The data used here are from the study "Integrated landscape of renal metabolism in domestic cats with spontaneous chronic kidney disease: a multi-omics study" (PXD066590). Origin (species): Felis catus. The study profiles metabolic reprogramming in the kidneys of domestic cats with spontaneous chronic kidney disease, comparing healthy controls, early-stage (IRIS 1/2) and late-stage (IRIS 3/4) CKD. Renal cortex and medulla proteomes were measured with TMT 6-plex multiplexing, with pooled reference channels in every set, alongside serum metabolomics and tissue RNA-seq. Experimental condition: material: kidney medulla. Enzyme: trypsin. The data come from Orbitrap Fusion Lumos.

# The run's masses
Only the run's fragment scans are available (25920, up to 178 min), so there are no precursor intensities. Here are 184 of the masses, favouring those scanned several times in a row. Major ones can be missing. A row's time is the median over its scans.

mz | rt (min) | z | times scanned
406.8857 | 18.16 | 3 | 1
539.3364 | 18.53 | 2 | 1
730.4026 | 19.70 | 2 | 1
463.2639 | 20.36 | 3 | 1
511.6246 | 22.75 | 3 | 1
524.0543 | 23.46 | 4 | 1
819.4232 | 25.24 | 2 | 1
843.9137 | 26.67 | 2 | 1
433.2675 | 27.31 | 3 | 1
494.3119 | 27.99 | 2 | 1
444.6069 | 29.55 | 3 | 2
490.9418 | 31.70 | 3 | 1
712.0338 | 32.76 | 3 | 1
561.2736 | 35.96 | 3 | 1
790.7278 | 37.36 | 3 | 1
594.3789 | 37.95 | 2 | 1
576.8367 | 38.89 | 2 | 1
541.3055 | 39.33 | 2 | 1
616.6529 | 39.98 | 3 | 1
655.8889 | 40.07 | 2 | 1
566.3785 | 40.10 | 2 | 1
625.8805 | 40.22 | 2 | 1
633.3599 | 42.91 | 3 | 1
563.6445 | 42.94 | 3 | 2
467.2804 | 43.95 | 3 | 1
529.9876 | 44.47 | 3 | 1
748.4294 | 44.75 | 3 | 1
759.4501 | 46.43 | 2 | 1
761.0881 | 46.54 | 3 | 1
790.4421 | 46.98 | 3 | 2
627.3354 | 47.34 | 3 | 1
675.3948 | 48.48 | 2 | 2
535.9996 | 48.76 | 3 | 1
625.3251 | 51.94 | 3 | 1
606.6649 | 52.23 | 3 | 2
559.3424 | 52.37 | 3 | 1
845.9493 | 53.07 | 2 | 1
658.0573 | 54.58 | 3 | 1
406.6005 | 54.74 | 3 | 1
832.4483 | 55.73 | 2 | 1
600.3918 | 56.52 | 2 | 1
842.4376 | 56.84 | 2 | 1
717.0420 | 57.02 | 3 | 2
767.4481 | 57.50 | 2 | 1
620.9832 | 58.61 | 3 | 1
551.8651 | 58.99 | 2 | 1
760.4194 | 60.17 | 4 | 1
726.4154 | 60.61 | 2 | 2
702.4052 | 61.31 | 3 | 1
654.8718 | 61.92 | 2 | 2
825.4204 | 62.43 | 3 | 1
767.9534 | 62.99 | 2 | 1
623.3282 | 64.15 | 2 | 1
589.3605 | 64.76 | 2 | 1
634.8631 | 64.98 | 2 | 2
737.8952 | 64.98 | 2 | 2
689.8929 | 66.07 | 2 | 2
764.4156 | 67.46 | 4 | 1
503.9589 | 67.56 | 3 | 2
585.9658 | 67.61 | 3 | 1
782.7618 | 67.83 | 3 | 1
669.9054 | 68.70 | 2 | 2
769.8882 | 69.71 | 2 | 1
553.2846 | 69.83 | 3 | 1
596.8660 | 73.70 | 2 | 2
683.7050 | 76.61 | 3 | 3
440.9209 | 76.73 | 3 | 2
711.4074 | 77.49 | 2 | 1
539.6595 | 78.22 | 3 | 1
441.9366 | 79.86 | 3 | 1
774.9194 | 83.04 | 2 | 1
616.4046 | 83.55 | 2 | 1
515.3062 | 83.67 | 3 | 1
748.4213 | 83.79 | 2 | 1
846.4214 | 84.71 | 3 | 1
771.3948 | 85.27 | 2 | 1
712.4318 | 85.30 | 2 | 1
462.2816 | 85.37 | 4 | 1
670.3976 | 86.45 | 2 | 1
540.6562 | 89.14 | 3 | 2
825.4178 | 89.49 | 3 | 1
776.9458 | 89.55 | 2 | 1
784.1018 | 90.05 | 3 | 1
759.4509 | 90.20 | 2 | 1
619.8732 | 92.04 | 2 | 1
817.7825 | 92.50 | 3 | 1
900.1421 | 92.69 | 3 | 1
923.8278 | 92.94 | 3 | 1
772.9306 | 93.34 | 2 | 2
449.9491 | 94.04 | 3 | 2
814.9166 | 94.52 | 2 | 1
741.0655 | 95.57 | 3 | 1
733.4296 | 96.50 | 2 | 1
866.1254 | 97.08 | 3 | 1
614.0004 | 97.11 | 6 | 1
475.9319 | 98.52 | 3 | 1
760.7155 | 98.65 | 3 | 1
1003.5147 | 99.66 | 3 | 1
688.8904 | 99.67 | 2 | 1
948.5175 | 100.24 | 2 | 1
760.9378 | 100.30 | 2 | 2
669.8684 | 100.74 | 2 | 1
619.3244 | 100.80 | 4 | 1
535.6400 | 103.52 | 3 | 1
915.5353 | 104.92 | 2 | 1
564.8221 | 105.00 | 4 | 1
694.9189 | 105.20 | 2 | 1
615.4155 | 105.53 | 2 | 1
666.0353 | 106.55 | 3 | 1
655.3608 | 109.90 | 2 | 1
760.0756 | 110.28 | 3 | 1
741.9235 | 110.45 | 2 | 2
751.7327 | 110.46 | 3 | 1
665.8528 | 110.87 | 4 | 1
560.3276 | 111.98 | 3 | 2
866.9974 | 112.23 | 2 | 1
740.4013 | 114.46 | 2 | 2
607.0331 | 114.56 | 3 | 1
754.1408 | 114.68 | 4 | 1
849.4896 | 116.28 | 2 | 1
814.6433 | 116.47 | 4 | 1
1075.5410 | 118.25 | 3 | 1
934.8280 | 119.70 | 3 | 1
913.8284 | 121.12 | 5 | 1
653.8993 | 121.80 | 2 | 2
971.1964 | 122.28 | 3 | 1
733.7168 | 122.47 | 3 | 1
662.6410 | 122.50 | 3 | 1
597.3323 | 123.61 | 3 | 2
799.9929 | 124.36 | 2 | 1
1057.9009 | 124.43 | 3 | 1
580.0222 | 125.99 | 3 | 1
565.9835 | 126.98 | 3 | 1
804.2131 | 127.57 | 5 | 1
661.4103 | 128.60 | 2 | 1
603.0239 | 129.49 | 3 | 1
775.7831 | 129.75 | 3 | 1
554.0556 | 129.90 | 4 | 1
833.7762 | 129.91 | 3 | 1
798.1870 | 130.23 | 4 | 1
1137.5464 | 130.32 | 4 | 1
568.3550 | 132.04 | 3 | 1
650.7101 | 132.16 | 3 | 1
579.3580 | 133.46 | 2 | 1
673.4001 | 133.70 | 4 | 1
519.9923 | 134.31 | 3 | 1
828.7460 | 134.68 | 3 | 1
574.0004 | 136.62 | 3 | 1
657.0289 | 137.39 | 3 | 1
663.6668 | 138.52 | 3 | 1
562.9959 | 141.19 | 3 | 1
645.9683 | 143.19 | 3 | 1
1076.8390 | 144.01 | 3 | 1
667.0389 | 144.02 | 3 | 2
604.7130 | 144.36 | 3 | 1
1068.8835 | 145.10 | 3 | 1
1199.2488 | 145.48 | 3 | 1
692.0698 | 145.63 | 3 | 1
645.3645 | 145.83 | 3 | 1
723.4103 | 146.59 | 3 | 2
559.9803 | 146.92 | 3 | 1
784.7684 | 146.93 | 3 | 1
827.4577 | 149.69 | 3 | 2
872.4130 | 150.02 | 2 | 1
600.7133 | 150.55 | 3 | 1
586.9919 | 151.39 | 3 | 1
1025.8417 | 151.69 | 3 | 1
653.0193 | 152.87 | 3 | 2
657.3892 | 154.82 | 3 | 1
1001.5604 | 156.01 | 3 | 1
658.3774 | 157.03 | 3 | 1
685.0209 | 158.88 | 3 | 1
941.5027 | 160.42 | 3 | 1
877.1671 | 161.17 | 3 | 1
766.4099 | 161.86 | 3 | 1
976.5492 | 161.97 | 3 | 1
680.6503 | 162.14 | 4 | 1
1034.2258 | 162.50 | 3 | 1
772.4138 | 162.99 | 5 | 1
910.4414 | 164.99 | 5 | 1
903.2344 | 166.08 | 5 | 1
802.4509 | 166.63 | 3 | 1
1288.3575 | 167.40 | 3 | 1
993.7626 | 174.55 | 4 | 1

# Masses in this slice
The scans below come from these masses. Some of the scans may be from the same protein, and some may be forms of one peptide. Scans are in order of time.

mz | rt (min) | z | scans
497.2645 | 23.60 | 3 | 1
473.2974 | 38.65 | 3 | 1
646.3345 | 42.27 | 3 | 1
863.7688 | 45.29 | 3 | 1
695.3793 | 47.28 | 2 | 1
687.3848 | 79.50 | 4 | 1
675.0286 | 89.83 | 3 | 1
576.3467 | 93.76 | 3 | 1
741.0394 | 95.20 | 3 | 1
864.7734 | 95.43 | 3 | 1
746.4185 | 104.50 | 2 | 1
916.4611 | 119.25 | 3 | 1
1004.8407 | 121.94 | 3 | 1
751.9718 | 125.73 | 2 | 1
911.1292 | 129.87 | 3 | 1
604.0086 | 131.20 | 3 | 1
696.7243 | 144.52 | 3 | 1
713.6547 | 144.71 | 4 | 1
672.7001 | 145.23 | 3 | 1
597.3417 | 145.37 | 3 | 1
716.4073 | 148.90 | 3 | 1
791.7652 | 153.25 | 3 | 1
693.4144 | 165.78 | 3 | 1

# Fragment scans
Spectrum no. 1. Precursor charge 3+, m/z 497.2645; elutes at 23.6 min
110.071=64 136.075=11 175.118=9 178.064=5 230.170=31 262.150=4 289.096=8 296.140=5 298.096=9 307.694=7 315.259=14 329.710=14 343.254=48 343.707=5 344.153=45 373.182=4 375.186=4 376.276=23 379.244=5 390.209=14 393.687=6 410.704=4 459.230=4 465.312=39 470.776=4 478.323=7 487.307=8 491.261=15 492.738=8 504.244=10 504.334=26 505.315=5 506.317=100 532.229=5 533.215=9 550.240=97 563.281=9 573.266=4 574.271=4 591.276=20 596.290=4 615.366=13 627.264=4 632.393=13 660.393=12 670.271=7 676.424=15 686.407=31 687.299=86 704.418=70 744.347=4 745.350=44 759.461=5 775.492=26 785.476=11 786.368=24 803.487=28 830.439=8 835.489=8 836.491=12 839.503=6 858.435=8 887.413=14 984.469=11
Top candidate: [+229.1629]-IYPTVHC[+57.0215]QSR (confident, 99%)
Source protein: Cystatin kininogen-type domain-containing protein (KNG1, A0ABI7ZEX4)
Annotated peaks:
b2: 506.317
y4: 550.240
y5: 687.299
b4: 704.418
Imm-H: 110.071
b1: 343.254
y5++: 344.153
b4-H2O: 686.407
cleaved tag: 230.170
b5: 803.487
a5: 775.492
y6: 786.368
a4: 676.424
prec-H2O+++: 491.261
y7: 887.413
a1: 315.259
y3: 390.209
b5-H2O: 785.476
y8: 984.469
Imm-Y: 136.075
y4-NH3: 533.215
int. HC[+57.0215]: 298.096
y1: 175.118
int. C[+57.0215]Q: 289.096
y8++: 492.738
y5-NH3: 670.271
a2: 478.323
y6++: 393.687
y4-H2O: 532.229
b6++: 470.776
y9++: 574.271
y3-NH3: 373.182
y2: 262.150

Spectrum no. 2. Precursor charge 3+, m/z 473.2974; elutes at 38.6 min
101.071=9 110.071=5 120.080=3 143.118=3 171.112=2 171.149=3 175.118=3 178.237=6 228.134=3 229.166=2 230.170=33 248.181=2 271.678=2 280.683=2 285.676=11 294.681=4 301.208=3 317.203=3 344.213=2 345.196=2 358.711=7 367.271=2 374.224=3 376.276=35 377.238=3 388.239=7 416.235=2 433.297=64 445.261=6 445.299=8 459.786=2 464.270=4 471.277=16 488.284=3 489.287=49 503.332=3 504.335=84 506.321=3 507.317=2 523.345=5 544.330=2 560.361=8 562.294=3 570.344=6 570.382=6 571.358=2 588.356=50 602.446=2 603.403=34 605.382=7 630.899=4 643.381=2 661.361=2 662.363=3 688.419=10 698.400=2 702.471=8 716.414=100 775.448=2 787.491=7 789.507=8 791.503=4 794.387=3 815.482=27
Top candidate: [+229.1629]-SATVQVVAGK[+229.1629] (confident, 99%)
Source protein: Cystatin kininogen-type domain-containing protein (KNG1, A0ABI7ZEX4)
Annotated peaks:
b5: 716.414
y3: 504.335
y2: 433.297
b4: 588.356
b3: 489.287
y1: 376.276
y4: 603.403
cleaved tag: 230.170
b6: 815.482
b3-H2O: 471.277
a5: 688.419
Imm-Q: 101.071
y5: 702.471
a4: 560.361
b2: 388.239
a6: 787.491
b4-H2O: 570.344
int. VA-CO: 143.118
int. VQ: 228.134
b1: 317.203
y8-NH3++: 507.317
int. VA: 171.112
b5-H2O: 698.400

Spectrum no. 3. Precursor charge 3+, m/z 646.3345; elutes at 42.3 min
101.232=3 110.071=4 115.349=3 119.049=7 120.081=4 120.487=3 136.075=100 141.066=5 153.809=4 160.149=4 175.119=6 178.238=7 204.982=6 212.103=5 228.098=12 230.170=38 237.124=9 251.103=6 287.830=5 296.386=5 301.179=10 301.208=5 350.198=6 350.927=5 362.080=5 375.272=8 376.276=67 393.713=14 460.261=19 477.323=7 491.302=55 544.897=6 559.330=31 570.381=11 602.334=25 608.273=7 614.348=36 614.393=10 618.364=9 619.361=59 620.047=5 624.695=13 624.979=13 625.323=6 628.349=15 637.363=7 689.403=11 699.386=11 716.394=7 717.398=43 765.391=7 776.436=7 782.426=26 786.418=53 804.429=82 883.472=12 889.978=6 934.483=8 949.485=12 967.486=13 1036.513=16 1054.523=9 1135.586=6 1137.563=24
Top candidate: [+229.1629]-TEVSASYSTYQDK[+229.1629] (confident, 99%)
Source protein: Membrane cofactor protein (LOC102899273, A0ABI7W837)
Annotated peaks:
Imm-Y: 136.075
b6: 804.429
y1: 376.276
y3: 619.361
y2: 491.302
b6-H2O: 786.418
b5: 717.398
cleaved tag: 230.170
b3: 559.330
y4: 782.426
y3-NH3: 602.334
b9-H2O: 1137.563
b2: 460.261
b8-H2O: 1036.513
b4-H2O: 628.349
b7: 967.486
b7-H2O: 949.485
y5: 883.472
a5: 689.403
b5-H2O: 699.386
y3-H2O++: 301.179
b8: 1054.523
y4-NH3: 765.391
a6: 776.436
int. SY: 251.103

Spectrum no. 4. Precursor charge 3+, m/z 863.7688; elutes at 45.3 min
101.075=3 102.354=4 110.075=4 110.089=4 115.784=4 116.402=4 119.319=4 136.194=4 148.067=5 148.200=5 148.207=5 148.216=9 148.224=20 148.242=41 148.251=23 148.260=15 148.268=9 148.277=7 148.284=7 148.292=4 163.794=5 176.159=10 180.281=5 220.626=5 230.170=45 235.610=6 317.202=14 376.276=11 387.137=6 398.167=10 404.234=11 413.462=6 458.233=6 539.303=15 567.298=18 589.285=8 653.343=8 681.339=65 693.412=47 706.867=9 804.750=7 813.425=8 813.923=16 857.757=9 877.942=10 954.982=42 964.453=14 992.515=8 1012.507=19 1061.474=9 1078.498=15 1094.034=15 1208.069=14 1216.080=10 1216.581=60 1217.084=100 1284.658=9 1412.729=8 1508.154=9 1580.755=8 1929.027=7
Top candidate: [+229.1629]-SSYNPGENVQFQC[+57.0215]RPGYK[+229.1629] (confident, 99%)
Source protein: Membrane cofactor protein (LOC102899273, A0ABI7W837)
Annotated peaks:
b4: 681.339
y4: 693.412
cleaved tag: 230.170
y14++: 954.982
b3: 567.298
a3: 539.303
b8: 1078.498
b7: 964.453
b1: 317.202
y1: 376.276
b2: 404.234
int. NPGE: 398.167
y12++: 877.942
prec-H2O+++: 857.757
b8-NH3: 1061.474
y9++: 706.867
y9: 1412.729
a4: 653.343
y11++: 813.425
b12: 1580.755
y6-NH3: 992.515

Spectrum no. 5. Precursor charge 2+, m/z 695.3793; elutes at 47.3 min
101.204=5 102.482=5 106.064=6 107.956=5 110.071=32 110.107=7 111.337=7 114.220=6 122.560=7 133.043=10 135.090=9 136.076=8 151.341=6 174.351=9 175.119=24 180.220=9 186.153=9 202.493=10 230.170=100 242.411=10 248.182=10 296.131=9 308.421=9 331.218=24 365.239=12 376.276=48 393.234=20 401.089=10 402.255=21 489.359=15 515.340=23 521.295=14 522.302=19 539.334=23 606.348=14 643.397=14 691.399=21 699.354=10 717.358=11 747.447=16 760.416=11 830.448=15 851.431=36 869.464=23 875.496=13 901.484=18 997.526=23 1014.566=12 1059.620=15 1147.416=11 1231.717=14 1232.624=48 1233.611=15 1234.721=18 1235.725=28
Top candidate: [+229.1629]-YQGLC[+57.0215]PPVAR (confident, 99%)
Source protein: Angiotensin-converting enzyme (ACE, A0ABI7Z7Y4)
Annotated peaks:
cleaved tag: 230.170
b5: 851.431
y1: 175.119
y9: 997.526
y5: 539.334
y8: 869.464
b4: 691.399
b1: 393.234
y5-NH3: 522.302
b2: 521.295
a1: 365.239
Imm-C(cam): 133.043
y6: 699.354
Imm-Y: 136.076

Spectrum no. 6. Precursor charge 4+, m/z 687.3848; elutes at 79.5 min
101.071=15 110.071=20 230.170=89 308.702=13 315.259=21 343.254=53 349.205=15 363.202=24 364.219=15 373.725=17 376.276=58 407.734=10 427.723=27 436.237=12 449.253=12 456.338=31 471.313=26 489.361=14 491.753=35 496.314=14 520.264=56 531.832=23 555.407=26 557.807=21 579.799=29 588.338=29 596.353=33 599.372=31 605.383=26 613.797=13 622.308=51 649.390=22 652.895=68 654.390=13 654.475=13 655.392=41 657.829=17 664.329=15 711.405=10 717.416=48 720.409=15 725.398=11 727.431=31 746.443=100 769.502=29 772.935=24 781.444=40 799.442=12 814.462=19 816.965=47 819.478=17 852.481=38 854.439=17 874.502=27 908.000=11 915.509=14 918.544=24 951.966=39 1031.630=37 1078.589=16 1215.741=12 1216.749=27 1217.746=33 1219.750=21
Top candidate: [+229.1629]-LQQQSTQAAQELEAEK[+229.1629]EK[+229.1629] (confident, 99%)
Source protein: Early endosome antigen 1 (EEA1, A0ABI7XHW7)
Annotated peaks:
cleaved tag: 230.170
y7++: 652.895
y1: 376.276
b1: 343.254
y8++: 717.416
y10++: 816.965
y9++: 781.444
y11++: 852.481
y6++: 596.353
b3: 599.372
b4: 727.431
b2: 471.313
y9-NH3++: 772.935
y5++: 531.832
a1: 315.259
b5: 814.462
Imm-Q: 101.071
b6: 915.509
y4++: 496.314
y12-NH3++: 908.000
Likely also present: [+229.1629]-MGLGHEQGFGAPC[+57.0215]LK[+229.1629], charge 3, m/z 687.37; its peaks: y2 489.361, b4 588.338, y3 649.390, b5 725.398, y4 746.443, b6 854.439, y6 874.502, y8 1078.589

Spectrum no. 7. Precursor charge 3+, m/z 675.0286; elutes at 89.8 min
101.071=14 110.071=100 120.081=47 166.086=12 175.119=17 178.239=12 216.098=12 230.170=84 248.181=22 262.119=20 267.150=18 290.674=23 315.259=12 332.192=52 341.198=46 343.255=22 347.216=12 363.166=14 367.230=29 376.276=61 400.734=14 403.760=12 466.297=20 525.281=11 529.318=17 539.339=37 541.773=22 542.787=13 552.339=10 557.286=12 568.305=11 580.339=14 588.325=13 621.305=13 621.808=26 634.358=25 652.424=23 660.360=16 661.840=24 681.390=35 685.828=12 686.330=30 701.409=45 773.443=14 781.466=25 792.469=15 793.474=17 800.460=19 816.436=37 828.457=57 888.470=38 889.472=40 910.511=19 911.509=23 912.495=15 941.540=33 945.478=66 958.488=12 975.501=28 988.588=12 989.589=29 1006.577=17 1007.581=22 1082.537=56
Top candidate: [+229.1629]-HVNTFIHEDIWNIR (confident, 99%)
Source protein: Ribonuclease 4 (RNASE4, A0ABI7XWQ2)
Annotated peaks:
Imm-H: 110.071
cleaved tag: 230.170
y7: 945.478
b5: 828.457
y8: 1082.537
b4-H2O++: 332.192
Imm-F: 120.081
b4++: 341.198
y5: 701.409
y6: 816.436
b4: 681.390
b6: 941.540
b1: 367.230
b9++: 661.840
b3++: 290.674
y8++: 541.773
b2: 466.297
a5: 800.460
y1: 175.119
int. NTF: 363.166
b3: 580.339
y4: 588.325
int. NT: 216.098
Likely also present: [+229.1629]-EGLMLDSHEELYK[+229.1629], charge 3, m/z 674.69; its peaks: y1 376.276, b3 529.318, y2 539.339, y3 652.424, b4 660.360, b5 773.443, y4 781.466, b6 888.470, y5 910.511, b7 975.501

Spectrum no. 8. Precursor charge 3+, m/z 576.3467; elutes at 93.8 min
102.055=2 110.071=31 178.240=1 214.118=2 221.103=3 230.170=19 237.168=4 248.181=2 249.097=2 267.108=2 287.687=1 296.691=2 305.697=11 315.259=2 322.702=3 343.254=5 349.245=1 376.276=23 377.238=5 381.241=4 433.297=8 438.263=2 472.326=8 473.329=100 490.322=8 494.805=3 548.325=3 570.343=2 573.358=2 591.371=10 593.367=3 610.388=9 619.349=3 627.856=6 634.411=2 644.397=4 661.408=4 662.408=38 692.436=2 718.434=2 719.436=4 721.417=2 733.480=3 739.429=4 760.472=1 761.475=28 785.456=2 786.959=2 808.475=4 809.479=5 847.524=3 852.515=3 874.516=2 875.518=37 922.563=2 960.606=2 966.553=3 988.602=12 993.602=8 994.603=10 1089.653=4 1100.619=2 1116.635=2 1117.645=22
Top candidate: [+229.1629]-FLTAVNLEHPK[+229.1629] (confident, 99%)
Source protein: DSBA-like thioredoxin domain-containing protein (GSTK1, A0ABI7Y9V5)
Annotated peaks:
y2: 473.329
b4: 662.408
b6: 875.518
Imm-H: 110.071
b5: 761.475
y1: 376.276
b8: 1117.645
cleaved tag: 230.170
b7: 988.602
y3++: 305.697
b3: 591.371
y3: 610.388
b2: 490.322
b9++: 627.856
b1: 377.238
y2++: 237.168
y4: 739.429
b4-H2O: 644.397
a8: 1089.653
y3-NH3: 593.367
y5: 852.515
a5: 733.480
a6: 847.524
y6: 966.553
b8-NH3: 1100.619
int. VN: 214.118
int. EH: 267.108
y4-H2O: 721.417
b3-H2O: 573.358
prec-H2O+++: 570.343
a7: 960.606
int. EH-H2O: 249.097
Imm-E: 102.055
a4: 634.411
a1: 349.245

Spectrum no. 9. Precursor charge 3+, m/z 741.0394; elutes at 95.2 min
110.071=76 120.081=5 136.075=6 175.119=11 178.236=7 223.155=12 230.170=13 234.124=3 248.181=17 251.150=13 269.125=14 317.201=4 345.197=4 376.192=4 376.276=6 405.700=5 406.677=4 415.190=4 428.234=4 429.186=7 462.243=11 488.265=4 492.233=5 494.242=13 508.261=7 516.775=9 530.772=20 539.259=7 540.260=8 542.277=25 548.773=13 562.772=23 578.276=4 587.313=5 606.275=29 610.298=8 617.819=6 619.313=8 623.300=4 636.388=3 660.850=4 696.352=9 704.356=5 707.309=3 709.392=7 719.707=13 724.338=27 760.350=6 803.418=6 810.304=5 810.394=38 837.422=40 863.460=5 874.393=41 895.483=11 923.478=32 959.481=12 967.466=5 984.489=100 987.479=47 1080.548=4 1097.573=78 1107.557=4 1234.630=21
Top candidate: [+229.1629]-DM[+15.9949]NPGNLHLFINAYNSR (confident, 99%)
Source protein: N-myc downstream-regulated gene 1 protein (NDRG1, A0ABI7WCY6)
Annotated peaks:
y8: 984.489
y9: 1097.573
Imm-H: 110.071
b7: 987.479
b6: 874.393
y7: 837.422
b6-CH4SO: 810.394
b7-CH4SO: 923.478
b3: 606.275
y6: 724.338
b3-CH4SO: 542.277
b8++: 562.772
y10: 1234.630
int. NPG: 269.125
int. LH: 251.150
prec-CH4SO+++: 719.707
cleaved tag: 230.170
int. LH-CO: 223.155
a7: 959.481
y1: 175.119
b5-CH4SO: 696.352
b9++: 619.313
y5: 610.298
y4: 539.259
Imm-Y: 136.075
b5: 760.350
y10++: 617.819
Imm-F: 120.081
b2: 492.233
y8-NH3: 967.466
a3: 578.276
b1: 345.197
y9-NH3: 1080.548
y3: 376.192
b2-CH4SO: 428.234
a1: 317.201
y6-NH3: 707.309

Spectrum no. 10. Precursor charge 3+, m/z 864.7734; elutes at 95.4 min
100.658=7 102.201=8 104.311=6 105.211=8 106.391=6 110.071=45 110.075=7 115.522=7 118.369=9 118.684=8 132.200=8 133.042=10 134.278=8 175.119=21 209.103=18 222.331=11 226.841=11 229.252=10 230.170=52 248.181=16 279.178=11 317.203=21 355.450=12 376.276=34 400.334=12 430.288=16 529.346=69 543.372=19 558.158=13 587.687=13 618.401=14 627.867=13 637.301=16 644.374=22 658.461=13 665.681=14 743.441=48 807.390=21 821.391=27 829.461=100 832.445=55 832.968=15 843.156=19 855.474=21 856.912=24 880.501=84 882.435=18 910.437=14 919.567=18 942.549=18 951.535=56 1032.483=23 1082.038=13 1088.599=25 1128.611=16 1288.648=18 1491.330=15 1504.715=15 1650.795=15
Top candidate: [+229.1629]-SLLNGDIGEC[+57.0215]TDHAHVDLQLR (confident, 99%)
Source protein: Cystatin kininogen-type domain-containing protein (KNG1, A0ABI7ZEX4)
Annotated peaks:
b6: 829.461
y7: 880.501
y4: 529.346
y8: 951.535
cleaved tag: 230.170
y6: 743.441
Imm-H: 110.071
b13++: 821.391
y9: 1088.599
b14++: 856.912
b17++: 1032.483
y5: 644.374
b1: 317.203
y1: 175.119
b3: 543.372
y15++: 882.435
b10: 1288.648
b7: 942.549
int. HA: 209.103
b9: 1128.611
b2: 430.288
b12: 1504.715
Imm-C(cam): 133.042

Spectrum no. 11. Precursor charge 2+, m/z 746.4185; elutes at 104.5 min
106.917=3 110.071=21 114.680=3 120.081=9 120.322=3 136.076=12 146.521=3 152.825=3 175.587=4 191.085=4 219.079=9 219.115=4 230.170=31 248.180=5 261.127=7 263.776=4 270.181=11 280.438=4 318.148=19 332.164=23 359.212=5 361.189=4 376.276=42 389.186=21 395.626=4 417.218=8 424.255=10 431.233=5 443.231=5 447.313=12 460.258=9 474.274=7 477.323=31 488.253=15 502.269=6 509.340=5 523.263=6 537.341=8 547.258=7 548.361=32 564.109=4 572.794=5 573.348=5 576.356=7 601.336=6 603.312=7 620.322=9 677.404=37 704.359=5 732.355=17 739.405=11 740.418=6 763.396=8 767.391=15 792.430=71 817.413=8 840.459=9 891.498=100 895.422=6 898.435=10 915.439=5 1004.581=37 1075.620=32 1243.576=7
Top candidate: [+229.1629]-EELSEVEAK[+229.1629] (confident, 99%)
Source protein: Early endosome antigen 1 (EEA1, A0ABI7XHW7)
Annotated peaks:
y6: 891.498
y1: 376.276
y7: 1004.581
cleaved tag: 230.170
b2: 488.253
y2: 447.313
a2: 460.258
b5: 817.413
y3: 576.356
b3: 601.336
b1: 359.212
a3: 573.348

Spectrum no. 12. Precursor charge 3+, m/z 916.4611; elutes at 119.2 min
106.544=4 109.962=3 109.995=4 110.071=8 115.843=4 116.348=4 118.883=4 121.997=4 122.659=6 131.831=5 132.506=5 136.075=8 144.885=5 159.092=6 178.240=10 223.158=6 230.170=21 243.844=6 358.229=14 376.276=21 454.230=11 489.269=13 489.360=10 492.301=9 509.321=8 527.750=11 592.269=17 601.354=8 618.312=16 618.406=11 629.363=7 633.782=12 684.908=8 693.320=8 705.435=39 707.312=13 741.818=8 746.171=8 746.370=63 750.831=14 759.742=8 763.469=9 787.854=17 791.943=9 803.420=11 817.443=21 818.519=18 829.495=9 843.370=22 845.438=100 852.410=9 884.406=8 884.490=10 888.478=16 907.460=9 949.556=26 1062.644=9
Top candidate: [+229.1629]-VYHYDM[+15.9949]ETESGQLMLSELK[+229.1629] (confident, 99%)
Source protein: CN hydrolase domain-containing protein (VNN1, A0ABI7XBF9)
Annotated peaks:
y4: 705.435
y6: 949.556
b12++: 843.370
y1: 376.276
cleaved tag: 230.170
y5: 818.519
b7++: 592.269
b10++: 750.831
b9++: 707.312
b8-H2O++: 633.782
y3: 618.406
b6++: 527.750
b5++: 454.230
y2: 489.360
y7: 1062.644
b5: 907.460
b2: 492.301
Imm-H: 110.071
Imm-Y: 136.075
b10-H2O++: 741.818
b3: 629.363

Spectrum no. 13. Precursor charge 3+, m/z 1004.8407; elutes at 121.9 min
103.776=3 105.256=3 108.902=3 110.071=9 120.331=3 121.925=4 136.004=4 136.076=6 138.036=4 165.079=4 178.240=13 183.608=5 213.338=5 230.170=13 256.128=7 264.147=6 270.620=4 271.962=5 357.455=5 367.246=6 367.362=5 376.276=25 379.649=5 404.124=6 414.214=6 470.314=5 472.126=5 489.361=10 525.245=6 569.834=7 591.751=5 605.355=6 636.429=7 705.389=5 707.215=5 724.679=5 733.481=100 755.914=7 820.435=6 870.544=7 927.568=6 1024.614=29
Top candidate: unknown

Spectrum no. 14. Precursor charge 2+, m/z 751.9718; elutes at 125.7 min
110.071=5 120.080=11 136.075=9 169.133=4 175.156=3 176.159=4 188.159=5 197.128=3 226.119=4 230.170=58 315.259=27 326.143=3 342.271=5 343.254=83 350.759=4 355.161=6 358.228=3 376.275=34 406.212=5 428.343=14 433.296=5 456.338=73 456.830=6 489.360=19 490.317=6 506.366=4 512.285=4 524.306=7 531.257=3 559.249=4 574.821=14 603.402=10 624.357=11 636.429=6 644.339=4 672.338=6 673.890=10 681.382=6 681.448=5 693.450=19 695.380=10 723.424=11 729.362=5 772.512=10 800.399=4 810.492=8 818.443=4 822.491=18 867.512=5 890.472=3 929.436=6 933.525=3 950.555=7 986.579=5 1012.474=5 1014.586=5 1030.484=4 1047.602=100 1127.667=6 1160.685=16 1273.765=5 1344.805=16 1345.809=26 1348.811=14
Top candidate: [+229.1629]-LLPQEGFLK[+229.1629] (confident, 99%)
Source protein: Membrane insertase YidC/Oxa/ALB C-terminal domain-containing protein (OXA1L, A0ABI7XJ16)
Annotated peaks:
y7: 1047.602
b1: 343.254
b2: 456.338
cleaved tag: 230.170
y1: 376.275
a1: 315.259
y2: 489.360
y4: 693.450
y5: 822.491
y8: 1160.685
a2: 428.343
Imm-F: 120.080
b5: 810.492
y6: 950.555
y7++: 524.306
b8: 1127.667
y3: 636.429
int. PQEGFL: 672.338
int. PQE: 355.161
b7: 1014.586
b6: 867.512
b4: 681.448
int. PQ: 226.119
int. PQEGF: 559.249
y6-NH3: 933.525

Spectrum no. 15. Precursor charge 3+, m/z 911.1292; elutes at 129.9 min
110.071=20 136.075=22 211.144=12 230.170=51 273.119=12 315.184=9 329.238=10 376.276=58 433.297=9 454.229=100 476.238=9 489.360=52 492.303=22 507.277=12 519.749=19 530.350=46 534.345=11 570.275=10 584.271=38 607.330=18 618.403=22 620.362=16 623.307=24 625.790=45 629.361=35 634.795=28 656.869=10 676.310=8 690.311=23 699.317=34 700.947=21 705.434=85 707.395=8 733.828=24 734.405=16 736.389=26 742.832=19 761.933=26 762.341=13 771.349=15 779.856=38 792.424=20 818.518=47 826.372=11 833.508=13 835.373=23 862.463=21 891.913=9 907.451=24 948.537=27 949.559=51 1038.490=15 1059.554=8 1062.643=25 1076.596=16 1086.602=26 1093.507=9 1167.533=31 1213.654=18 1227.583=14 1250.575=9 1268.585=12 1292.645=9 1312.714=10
Against scan 12, this peptide measures about 16.00 Da lighter. The peaks in common include that scan's b5++, y1, y2, y3, y4, y5, y6 and y7. Moved by the same mass, divided by the ion's charge: scan 12's b6++ to 519.749, b7++ to 584.271, b9++ to 699.317, b10++ to 742.832, b12++ to 835.373.
Top candidate: [+229.1629]-VYHYDMETESGQLMLSELK[+229.1629] (confident, 99%)
Source protein: CN hydrolase domain-containing protein (VNN1, A0ABI7XBF9)
Annotated peaks:
b5++: 454.229
y4: 705.434
y1: 376.276
y2: 489.360
cleaved tag: 230.170
y6: 949.559
y5: 818.518
b8-H2O++: 625.790
b7++: 584.271
b3: 629.361
b9++: 699.317
b7: 1167.533
b8++: 634.795
y7: 1062.643
b5: 907.451
b10-H2O++: 733.828
b12++: 835.373
b9-H2O++: 690.311
b2: 492.303
y3: 618.403
Imm-Y: 136.075
b4: 792.424
Imm-H: 110.071
b10++: 742.832
b6++: 519.749
b11++: 771.349
b6: 1038.490
b11-H2O++: 762.341
int. SGQ: 273.119
b8: 1268.585
b12-H2O++: 826.372
b1: 329.238
b13++: 891.913
b8-H2O: 1250.575
b3++: 315.184

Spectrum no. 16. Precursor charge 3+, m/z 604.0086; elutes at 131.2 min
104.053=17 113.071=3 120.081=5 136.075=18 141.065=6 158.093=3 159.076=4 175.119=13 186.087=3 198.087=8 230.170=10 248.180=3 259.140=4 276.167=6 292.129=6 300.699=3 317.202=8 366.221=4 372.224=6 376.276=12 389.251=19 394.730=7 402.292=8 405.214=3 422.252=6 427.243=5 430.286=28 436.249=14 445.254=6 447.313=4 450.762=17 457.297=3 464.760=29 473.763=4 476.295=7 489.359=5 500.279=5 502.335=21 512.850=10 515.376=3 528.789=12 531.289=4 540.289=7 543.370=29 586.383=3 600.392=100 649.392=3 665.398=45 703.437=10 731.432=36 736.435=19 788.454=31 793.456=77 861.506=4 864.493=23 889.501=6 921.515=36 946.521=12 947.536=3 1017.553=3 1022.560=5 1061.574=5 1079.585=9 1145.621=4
Top candidate: [+229.1629]-SIIGMGTGAGAYILTR (confident, 99%)
Source protein: N-myc downstream-regulated gene 1 protein (NDRG1, A0ABI7WCY6)
Annotated peaks:
b4: 600.392
y7: 793.456
y5: 665.398
b5: 731.432
y9: 921.515
b6: 788.454
b3: 543.370
b2: 430.286
y8: 864.493
y4: 502.335
y3: 389.251
y6: 736.435
Imm-Y: 136.075
Imm-M: 104.053
y1: 175.119
b8: 946.521
cleaved tag: 230.170
a5: 703.437
y11: 1079.585
a2: 402.292
b1: 317.202
y2: 276.167
int. GT-H2O: 141.065
b7: 889.501
y3-NH3: 372.224
int. GAY: 292.129
y11-H2O: 1061.574
y10: 1022.560
y2-NH3: 259.140
b11: 1145.621
int. GT: 159.076
y11-H2O++: 531.289
a7: 861.506
a3: 515.376
y1-NH3: 158.093
int. GAYI: 405.214
b9: 1017.553
int. GAG: 186.087

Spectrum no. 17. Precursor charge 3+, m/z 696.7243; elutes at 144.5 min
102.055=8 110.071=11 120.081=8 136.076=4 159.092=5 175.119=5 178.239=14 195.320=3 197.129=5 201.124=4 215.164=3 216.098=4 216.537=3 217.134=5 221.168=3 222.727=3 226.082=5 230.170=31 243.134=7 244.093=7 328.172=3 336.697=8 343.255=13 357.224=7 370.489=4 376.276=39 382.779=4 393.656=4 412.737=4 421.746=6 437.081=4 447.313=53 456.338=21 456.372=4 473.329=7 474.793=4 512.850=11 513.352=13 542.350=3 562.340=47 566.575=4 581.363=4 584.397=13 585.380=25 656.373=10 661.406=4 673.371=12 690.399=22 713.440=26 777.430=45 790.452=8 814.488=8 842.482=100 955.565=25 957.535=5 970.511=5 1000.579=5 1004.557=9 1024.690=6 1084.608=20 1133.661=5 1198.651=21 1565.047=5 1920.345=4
Top candidate: [+229.1629]-ILEQEIENLSQDAK[+229.1629] (confident, 99%)
Source protein: Early endosome antigen 1 (EEA1, A0ABI7XHW7)
Annotated peaks:
b5: 842.482
y2: 447.313
y3: 562.340
y5: 777.430
y1: 376.276
cleaved tag: 230.170
b4: 713.440
b6: 955.565
b3: 585.380
y4: 690.399
b8: 1198.651
b2: 456.338
b7: 1084.608
b1: 343.255
y4-NH3: 673.371
y7: 1004.557
a5: 814.488
Imm-E: 102.055
y4-H2O++: 336.697
int. LE: 243.134
int. EN: 244.093
int. EN-H2O: 226.082
int. LS: 201.124
int. SQ: 216.098

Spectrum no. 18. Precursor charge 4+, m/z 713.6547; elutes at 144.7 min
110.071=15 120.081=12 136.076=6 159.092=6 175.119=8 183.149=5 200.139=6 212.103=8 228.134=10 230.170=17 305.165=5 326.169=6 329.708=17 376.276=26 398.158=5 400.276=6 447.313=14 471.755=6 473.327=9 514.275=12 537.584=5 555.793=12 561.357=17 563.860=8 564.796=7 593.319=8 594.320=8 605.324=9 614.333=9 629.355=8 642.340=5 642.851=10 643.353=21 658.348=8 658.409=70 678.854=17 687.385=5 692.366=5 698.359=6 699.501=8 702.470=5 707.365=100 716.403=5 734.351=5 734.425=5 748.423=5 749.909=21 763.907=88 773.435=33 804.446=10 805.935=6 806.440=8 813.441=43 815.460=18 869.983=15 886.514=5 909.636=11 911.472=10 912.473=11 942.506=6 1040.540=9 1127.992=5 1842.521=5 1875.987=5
Top candidate: [+229.1629]-YALTHPDTVEGLVLINIDPNAK[+229.1629] (confident, 99%)
Source protein: NDRG family member 2 (NDRG2, A0ABI7Y0K3)
Annotated peaks:
b11++: 707.365
b12++: 763.907
y4: 658.409
b13++: 813.441
y5: 773.435
y1: 376.276
b5: 815.460
cleaved tag: 230.170
y4++: 329.708
y3: 561.357
b10++: 678.854
Imm-H: 110.071
b14++: 869.983
y2: 447.313
b8-H2O++: 555.793
b7++: 514.275
int. IN: 228.134
b9++: 614.333
b9-H2O++: 605.324
int. PN: 212.103
b8++: 564.796
int. IDP: 326.169
int. IN-CO: 200.139
Imm-Y: 136.076
b11-H2O++: 698.359
y6: 886.514

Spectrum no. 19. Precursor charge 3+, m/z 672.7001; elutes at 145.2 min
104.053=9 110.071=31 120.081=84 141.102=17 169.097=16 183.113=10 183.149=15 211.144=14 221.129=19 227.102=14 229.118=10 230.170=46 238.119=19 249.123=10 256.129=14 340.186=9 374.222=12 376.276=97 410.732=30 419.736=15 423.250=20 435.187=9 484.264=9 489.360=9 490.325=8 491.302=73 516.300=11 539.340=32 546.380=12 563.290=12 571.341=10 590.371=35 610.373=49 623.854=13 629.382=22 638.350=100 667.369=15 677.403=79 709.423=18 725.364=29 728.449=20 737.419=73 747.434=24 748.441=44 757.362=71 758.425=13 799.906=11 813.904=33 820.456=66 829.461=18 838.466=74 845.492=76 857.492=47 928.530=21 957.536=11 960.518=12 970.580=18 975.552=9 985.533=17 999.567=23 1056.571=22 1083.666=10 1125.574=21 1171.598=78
Top candidate: [+229.1629]-GFGFVTFADPASVDK[+229.1629] (confident, 99%)
Source protein: RRM domain-containing protein (MSI2, A0ABI7Y174)
Annotated peaks:
b4: 638.350
y1: 376.276
Imm-F: 120.081
y4: 677.403
b9: 1171.598
y6: 845.492
b6: 838.466
y2: 491.302
b5: 737.419
b6-H2O: 820.456
cleaved tag: 230.170
y5: 748.441
y3: 590.371
b8: 1056.571
y6++: 423.250
int. PAS-H2O: 238.119
int. TF-CO: 221.129
a5: 709.423
b7: 985.533
int. PA-CO: 141.102
int. PA: 169.097
int. PAS: 256.129
y7: 960.518
a7: 957.536
int. TF: 249.123
int. TFAD: 435.187

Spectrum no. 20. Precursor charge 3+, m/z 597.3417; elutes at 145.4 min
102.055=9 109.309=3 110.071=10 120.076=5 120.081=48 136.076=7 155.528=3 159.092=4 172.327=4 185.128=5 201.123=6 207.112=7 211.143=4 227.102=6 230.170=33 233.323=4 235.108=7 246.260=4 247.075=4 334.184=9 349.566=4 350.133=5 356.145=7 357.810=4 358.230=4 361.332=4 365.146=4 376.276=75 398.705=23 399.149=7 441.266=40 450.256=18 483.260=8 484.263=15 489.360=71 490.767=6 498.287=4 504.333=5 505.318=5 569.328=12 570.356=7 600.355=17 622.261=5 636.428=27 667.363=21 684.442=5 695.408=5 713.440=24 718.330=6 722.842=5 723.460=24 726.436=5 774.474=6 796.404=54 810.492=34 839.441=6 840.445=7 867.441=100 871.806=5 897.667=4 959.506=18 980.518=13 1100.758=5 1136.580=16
Top candidate: [+229.1629]-PNPEEALSSFLK[+229.1629] (confident, 99%)
Source protein: Dehydrogenase/reductase SDR family member 6 (BDH2, A0ABI8A0G2)
Annotated peaks:
b6: 867.441
y1: 376.276
y2: 489.360
b5: 796.404
Imm-F: 120.081
b2: 441.266
y5: 810.492
cleaved tag: 230.170
y3: 636.428
y4: 723.460
b4: 667.363
b9-H2O: 1136.580
b7: 980.518
Imm-E: 102.055
int. PEE: 356.145
int. SF: 235.108
int. SF-CO: 207.112
a6 isotope: 840.445
a6: 839.441
int. PE: 227.102
int. LS: 201.123
int. AL: 185.128

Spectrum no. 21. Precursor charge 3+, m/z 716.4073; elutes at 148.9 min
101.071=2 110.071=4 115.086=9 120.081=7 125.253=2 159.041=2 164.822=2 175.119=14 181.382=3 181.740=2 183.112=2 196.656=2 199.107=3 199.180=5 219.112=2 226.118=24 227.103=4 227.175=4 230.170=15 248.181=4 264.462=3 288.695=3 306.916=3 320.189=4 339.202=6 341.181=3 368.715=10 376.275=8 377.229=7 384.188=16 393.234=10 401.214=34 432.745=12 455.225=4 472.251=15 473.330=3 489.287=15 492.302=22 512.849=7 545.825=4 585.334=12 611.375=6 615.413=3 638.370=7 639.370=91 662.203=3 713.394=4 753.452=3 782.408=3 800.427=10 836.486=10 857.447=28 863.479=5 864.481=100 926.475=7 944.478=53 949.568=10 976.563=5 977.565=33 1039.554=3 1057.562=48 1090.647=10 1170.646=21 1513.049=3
Top candidate: [+229.1629]-YVFPQIILSGSQLAPER (confident, 99%)
Source protein: CN hydrolase domain-containing protein (VNN1, A0ABI7XBF9)
Annotated peaks:
b5: 864.481
b3: 639.370
y9: 944.478
y10: 1057.562
y3: 401.214
b6: 977.565
y8: 857.447
int. PQ: 226.118
b2: 492.302
y11: 1170.646
y3-NH3: 384.188
y4: 472.251
cleaved tag: 230.170
y1: 175.119
y5: 585.334
a6: 949.568
a5: 836.486
b1: 393.234
y7: 800.427
b7: 1090.647
Imm-F: 120.081
y9-H2O: 926.475
a3: 611.375
int. PQI: 339.202
int. II-CO: 199.180
y6: 713.394
y4-NH3: 455.225
int. II: 227.175
int. PE: 227.103
y7-H2O: 782.408
y10-H2O: 1039.554
int. PE-CO: 199.107
Imm-Q: 101.071

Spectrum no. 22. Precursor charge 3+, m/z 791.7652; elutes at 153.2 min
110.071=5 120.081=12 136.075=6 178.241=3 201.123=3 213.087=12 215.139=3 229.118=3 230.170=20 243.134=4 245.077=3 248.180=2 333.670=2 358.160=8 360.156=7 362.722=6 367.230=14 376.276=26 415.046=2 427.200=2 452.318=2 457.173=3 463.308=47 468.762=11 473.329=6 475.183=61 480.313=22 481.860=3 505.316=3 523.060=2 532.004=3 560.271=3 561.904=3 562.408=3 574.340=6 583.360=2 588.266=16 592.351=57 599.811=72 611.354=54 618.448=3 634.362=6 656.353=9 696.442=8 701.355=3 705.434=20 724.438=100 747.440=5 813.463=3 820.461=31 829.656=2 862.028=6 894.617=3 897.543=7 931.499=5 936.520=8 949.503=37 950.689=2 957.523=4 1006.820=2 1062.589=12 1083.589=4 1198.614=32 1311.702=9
Top candidate: [+229.1629]-HLMLPDFDLLEDIESK[+229.1629] (confident, 99%)
Source protein: X-ray repair cross-complementing protein 5 (XRCC5, A0ABI7YKN4)
Annotated peaks:
b4: 724.438
b8++: 599.811
int. PDFD: 475.183
y3: 592.351
b3: 611.354
y2: 463.308
y6: 949.503
b8: 1198.614
y5: 820.461
y1: 376.276
b2: 480.313
y4: 705.434
cleaved tag: 230.170
int. PDFDL: 588.266
b1: 367.230
int. PD: 213.087
y7: 1062.589
Imm-F: 120.081
b6++: 468.762
b9: 1311.702
b9++: 656.353
b6: 936.520
int. LED: 358.160
a4: 696.442
int. PDF: 360.156
y3-H2O: 574.340
b4++: 362.722
y6-H2O: 931.499
Imm-H: 110.071
b7: 1083.589
int. LE: 243.134
int. LE-CO: 215.139
int. DL: 229.118
int. PDFDLL: 701.355
int. DL-CO: 201.123
int. ED: 245.077
a3: 583.360
a2: 452.318

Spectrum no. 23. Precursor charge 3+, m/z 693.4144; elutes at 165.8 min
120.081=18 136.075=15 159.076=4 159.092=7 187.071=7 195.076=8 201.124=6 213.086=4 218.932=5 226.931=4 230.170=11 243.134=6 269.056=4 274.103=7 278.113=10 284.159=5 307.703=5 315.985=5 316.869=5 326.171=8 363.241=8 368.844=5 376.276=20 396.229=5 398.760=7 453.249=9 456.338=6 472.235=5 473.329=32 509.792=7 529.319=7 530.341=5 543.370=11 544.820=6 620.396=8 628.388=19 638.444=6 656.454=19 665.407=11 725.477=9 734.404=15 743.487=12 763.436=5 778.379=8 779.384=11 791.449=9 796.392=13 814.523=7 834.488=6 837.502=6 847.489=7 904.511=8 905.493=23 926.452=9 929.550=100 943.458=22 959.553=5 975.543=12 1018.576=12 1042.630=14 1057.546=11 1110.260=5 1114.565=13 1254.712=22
Top candidate: [+229.1629]-DLAVYNLLLDVFPK[+229.1629] (confident, 99%)
Source protein: Evolutionarily conserved signaling intermediate in Toll pathway, mitochondrial (ECSIT, A0ABI7ZU16)
Annotated peaks:
y2: 473.329
b6: 905.493
y1: 376.276
b4: 628.388
Imm-F: 120.081
Imm-Y: 136.075
b7: 1018.576
cleaved tag: 230.170
int. YN: 278.113
b5: 791.449
y3: 620.396
b3: 529.319
y5: 834.488

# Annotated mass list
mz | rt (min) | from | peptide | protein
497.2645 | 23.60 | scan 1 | [+229.1629]-IYPTVHC[+57.0215]QSR | KNG1
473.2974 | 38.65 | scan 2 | [+229.1629]-SATVQVVAGK[+229.1629] | KNG1
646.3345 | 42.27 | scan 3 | [+229.1629]-TEVSASYSTYQDK[+229.1629] | Membrane cofactor protein (A0ABI7W837)
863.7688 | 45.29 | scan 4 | [+229.1629]-SSYNPGENVQFQC[+57.0215]RPGYK[+229.1629] | Membrane cofactor protein (A0ABI7W837)
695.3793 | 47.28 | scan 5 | [+229.1629]-YQGLC[+57.0215]PPVAR | ACE
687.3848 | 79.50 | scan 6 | [+229.1629]-LQQQSTQAAQELEAEK[+229.1629]EK[+229.1629] | EEA1
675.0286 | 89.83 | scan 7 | [+229.1629]-HVNTFIHEDIWNIR | RNASE4
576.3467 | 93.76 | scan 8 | [+229.1629]-FLTAVNLEHPK[+229.1629] | GSTK1
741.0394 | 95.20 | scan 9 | [+229.1629]-DM[+15.9949]NPGNLHLFINAYNSR | NDRG1
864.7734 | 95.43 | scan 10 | [+229.1629]-SLLNGDIGEC[+57.0215]TDHAHVDLQLR | KNG1
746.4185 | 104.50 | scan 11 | [+229.1629]-EELSEVEAK[+229.1629] | EEA1
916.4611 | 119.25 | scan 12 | [+229.1629]-VYHYDM[+15.9949]ETESGQLMLSELK[+229.1629] | VNN1
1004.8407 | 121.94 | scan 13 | unknown | -
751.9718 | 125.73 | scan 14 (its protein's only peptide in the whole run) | [+229.1629]-LLPQEGFLK[+229.1629] | OXA1L (rests on one peptide)
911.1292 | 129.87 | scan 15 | [+229.1629]-VYHYDMETESGQLMLSELK[+229.1629] | VNN1
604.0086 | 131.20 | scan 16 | [+229.1629]-SIIGMGTGAGAYILTR | NDRG1
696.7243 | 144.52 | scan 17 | [+229.1629]-ILEQEIENLSQDAK[+229.1629] | EEA1
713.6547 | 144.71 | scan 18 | [+229.1629]-YALTHPDTVEGLVLINIDPNAK[+229.1629] | NDRG2
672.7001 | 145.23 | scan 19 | [+229.1629]-GFGFVTFADPASVDK[+229.1629] | MSI2
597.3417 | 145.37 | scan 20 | [+229.1629]-PNPEEALSSFLK[+229.1629] | BDH2
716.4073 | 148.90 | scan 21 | [+229.1629]-YVFPQIILSGSQLAPER | VNN1
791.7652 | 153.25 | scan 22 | [+229.1629]-HLMLPDFDLLEDIESK[+229.1629] | XRCC5
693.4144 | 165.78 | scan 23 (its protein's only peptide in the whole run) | [+229.1629]-DLAVYNLLLDVFPK[+229.1629] | ECSIT (rests on one peptide)

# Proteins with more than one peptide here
- Scans 1, 2 and 10: 3 peptides of Cystatin kininogen-type domain-containing protein (KNG1, A0ABI7ZEX4). These scans cover residues 220-240, 306-315 and 364-373 of its 644 residues.
- Scans 3 and 4: 2 peptides of Membrane cofactor protein (LOC102899273, A0ABI7W837). These scans cover residues 57-74 and 380-392 of its 401 residues.
- Scans 6, 11 and 17: 3 peptides of Early endosome antigen 1 (EEA1, A0ABI7XHW7). These scans cover residues 378-386, 818-831 and 1003-1020 of its 1418 residues.
- Scans 9 and 16: 2 peptides of N-myc downstream-regulated gene 1 protein (NDRG1, A0ABI7WCY6). These scans cover residues 133-148 and 267-283 of its 433 residues.
- Scans 12, 15 and 21: 2 peptides of CN hydrolase domain-containing protein (VNN1, A0ABI7XBF9). These scans cover residues 325-343 and 477-493 of its 538 residues.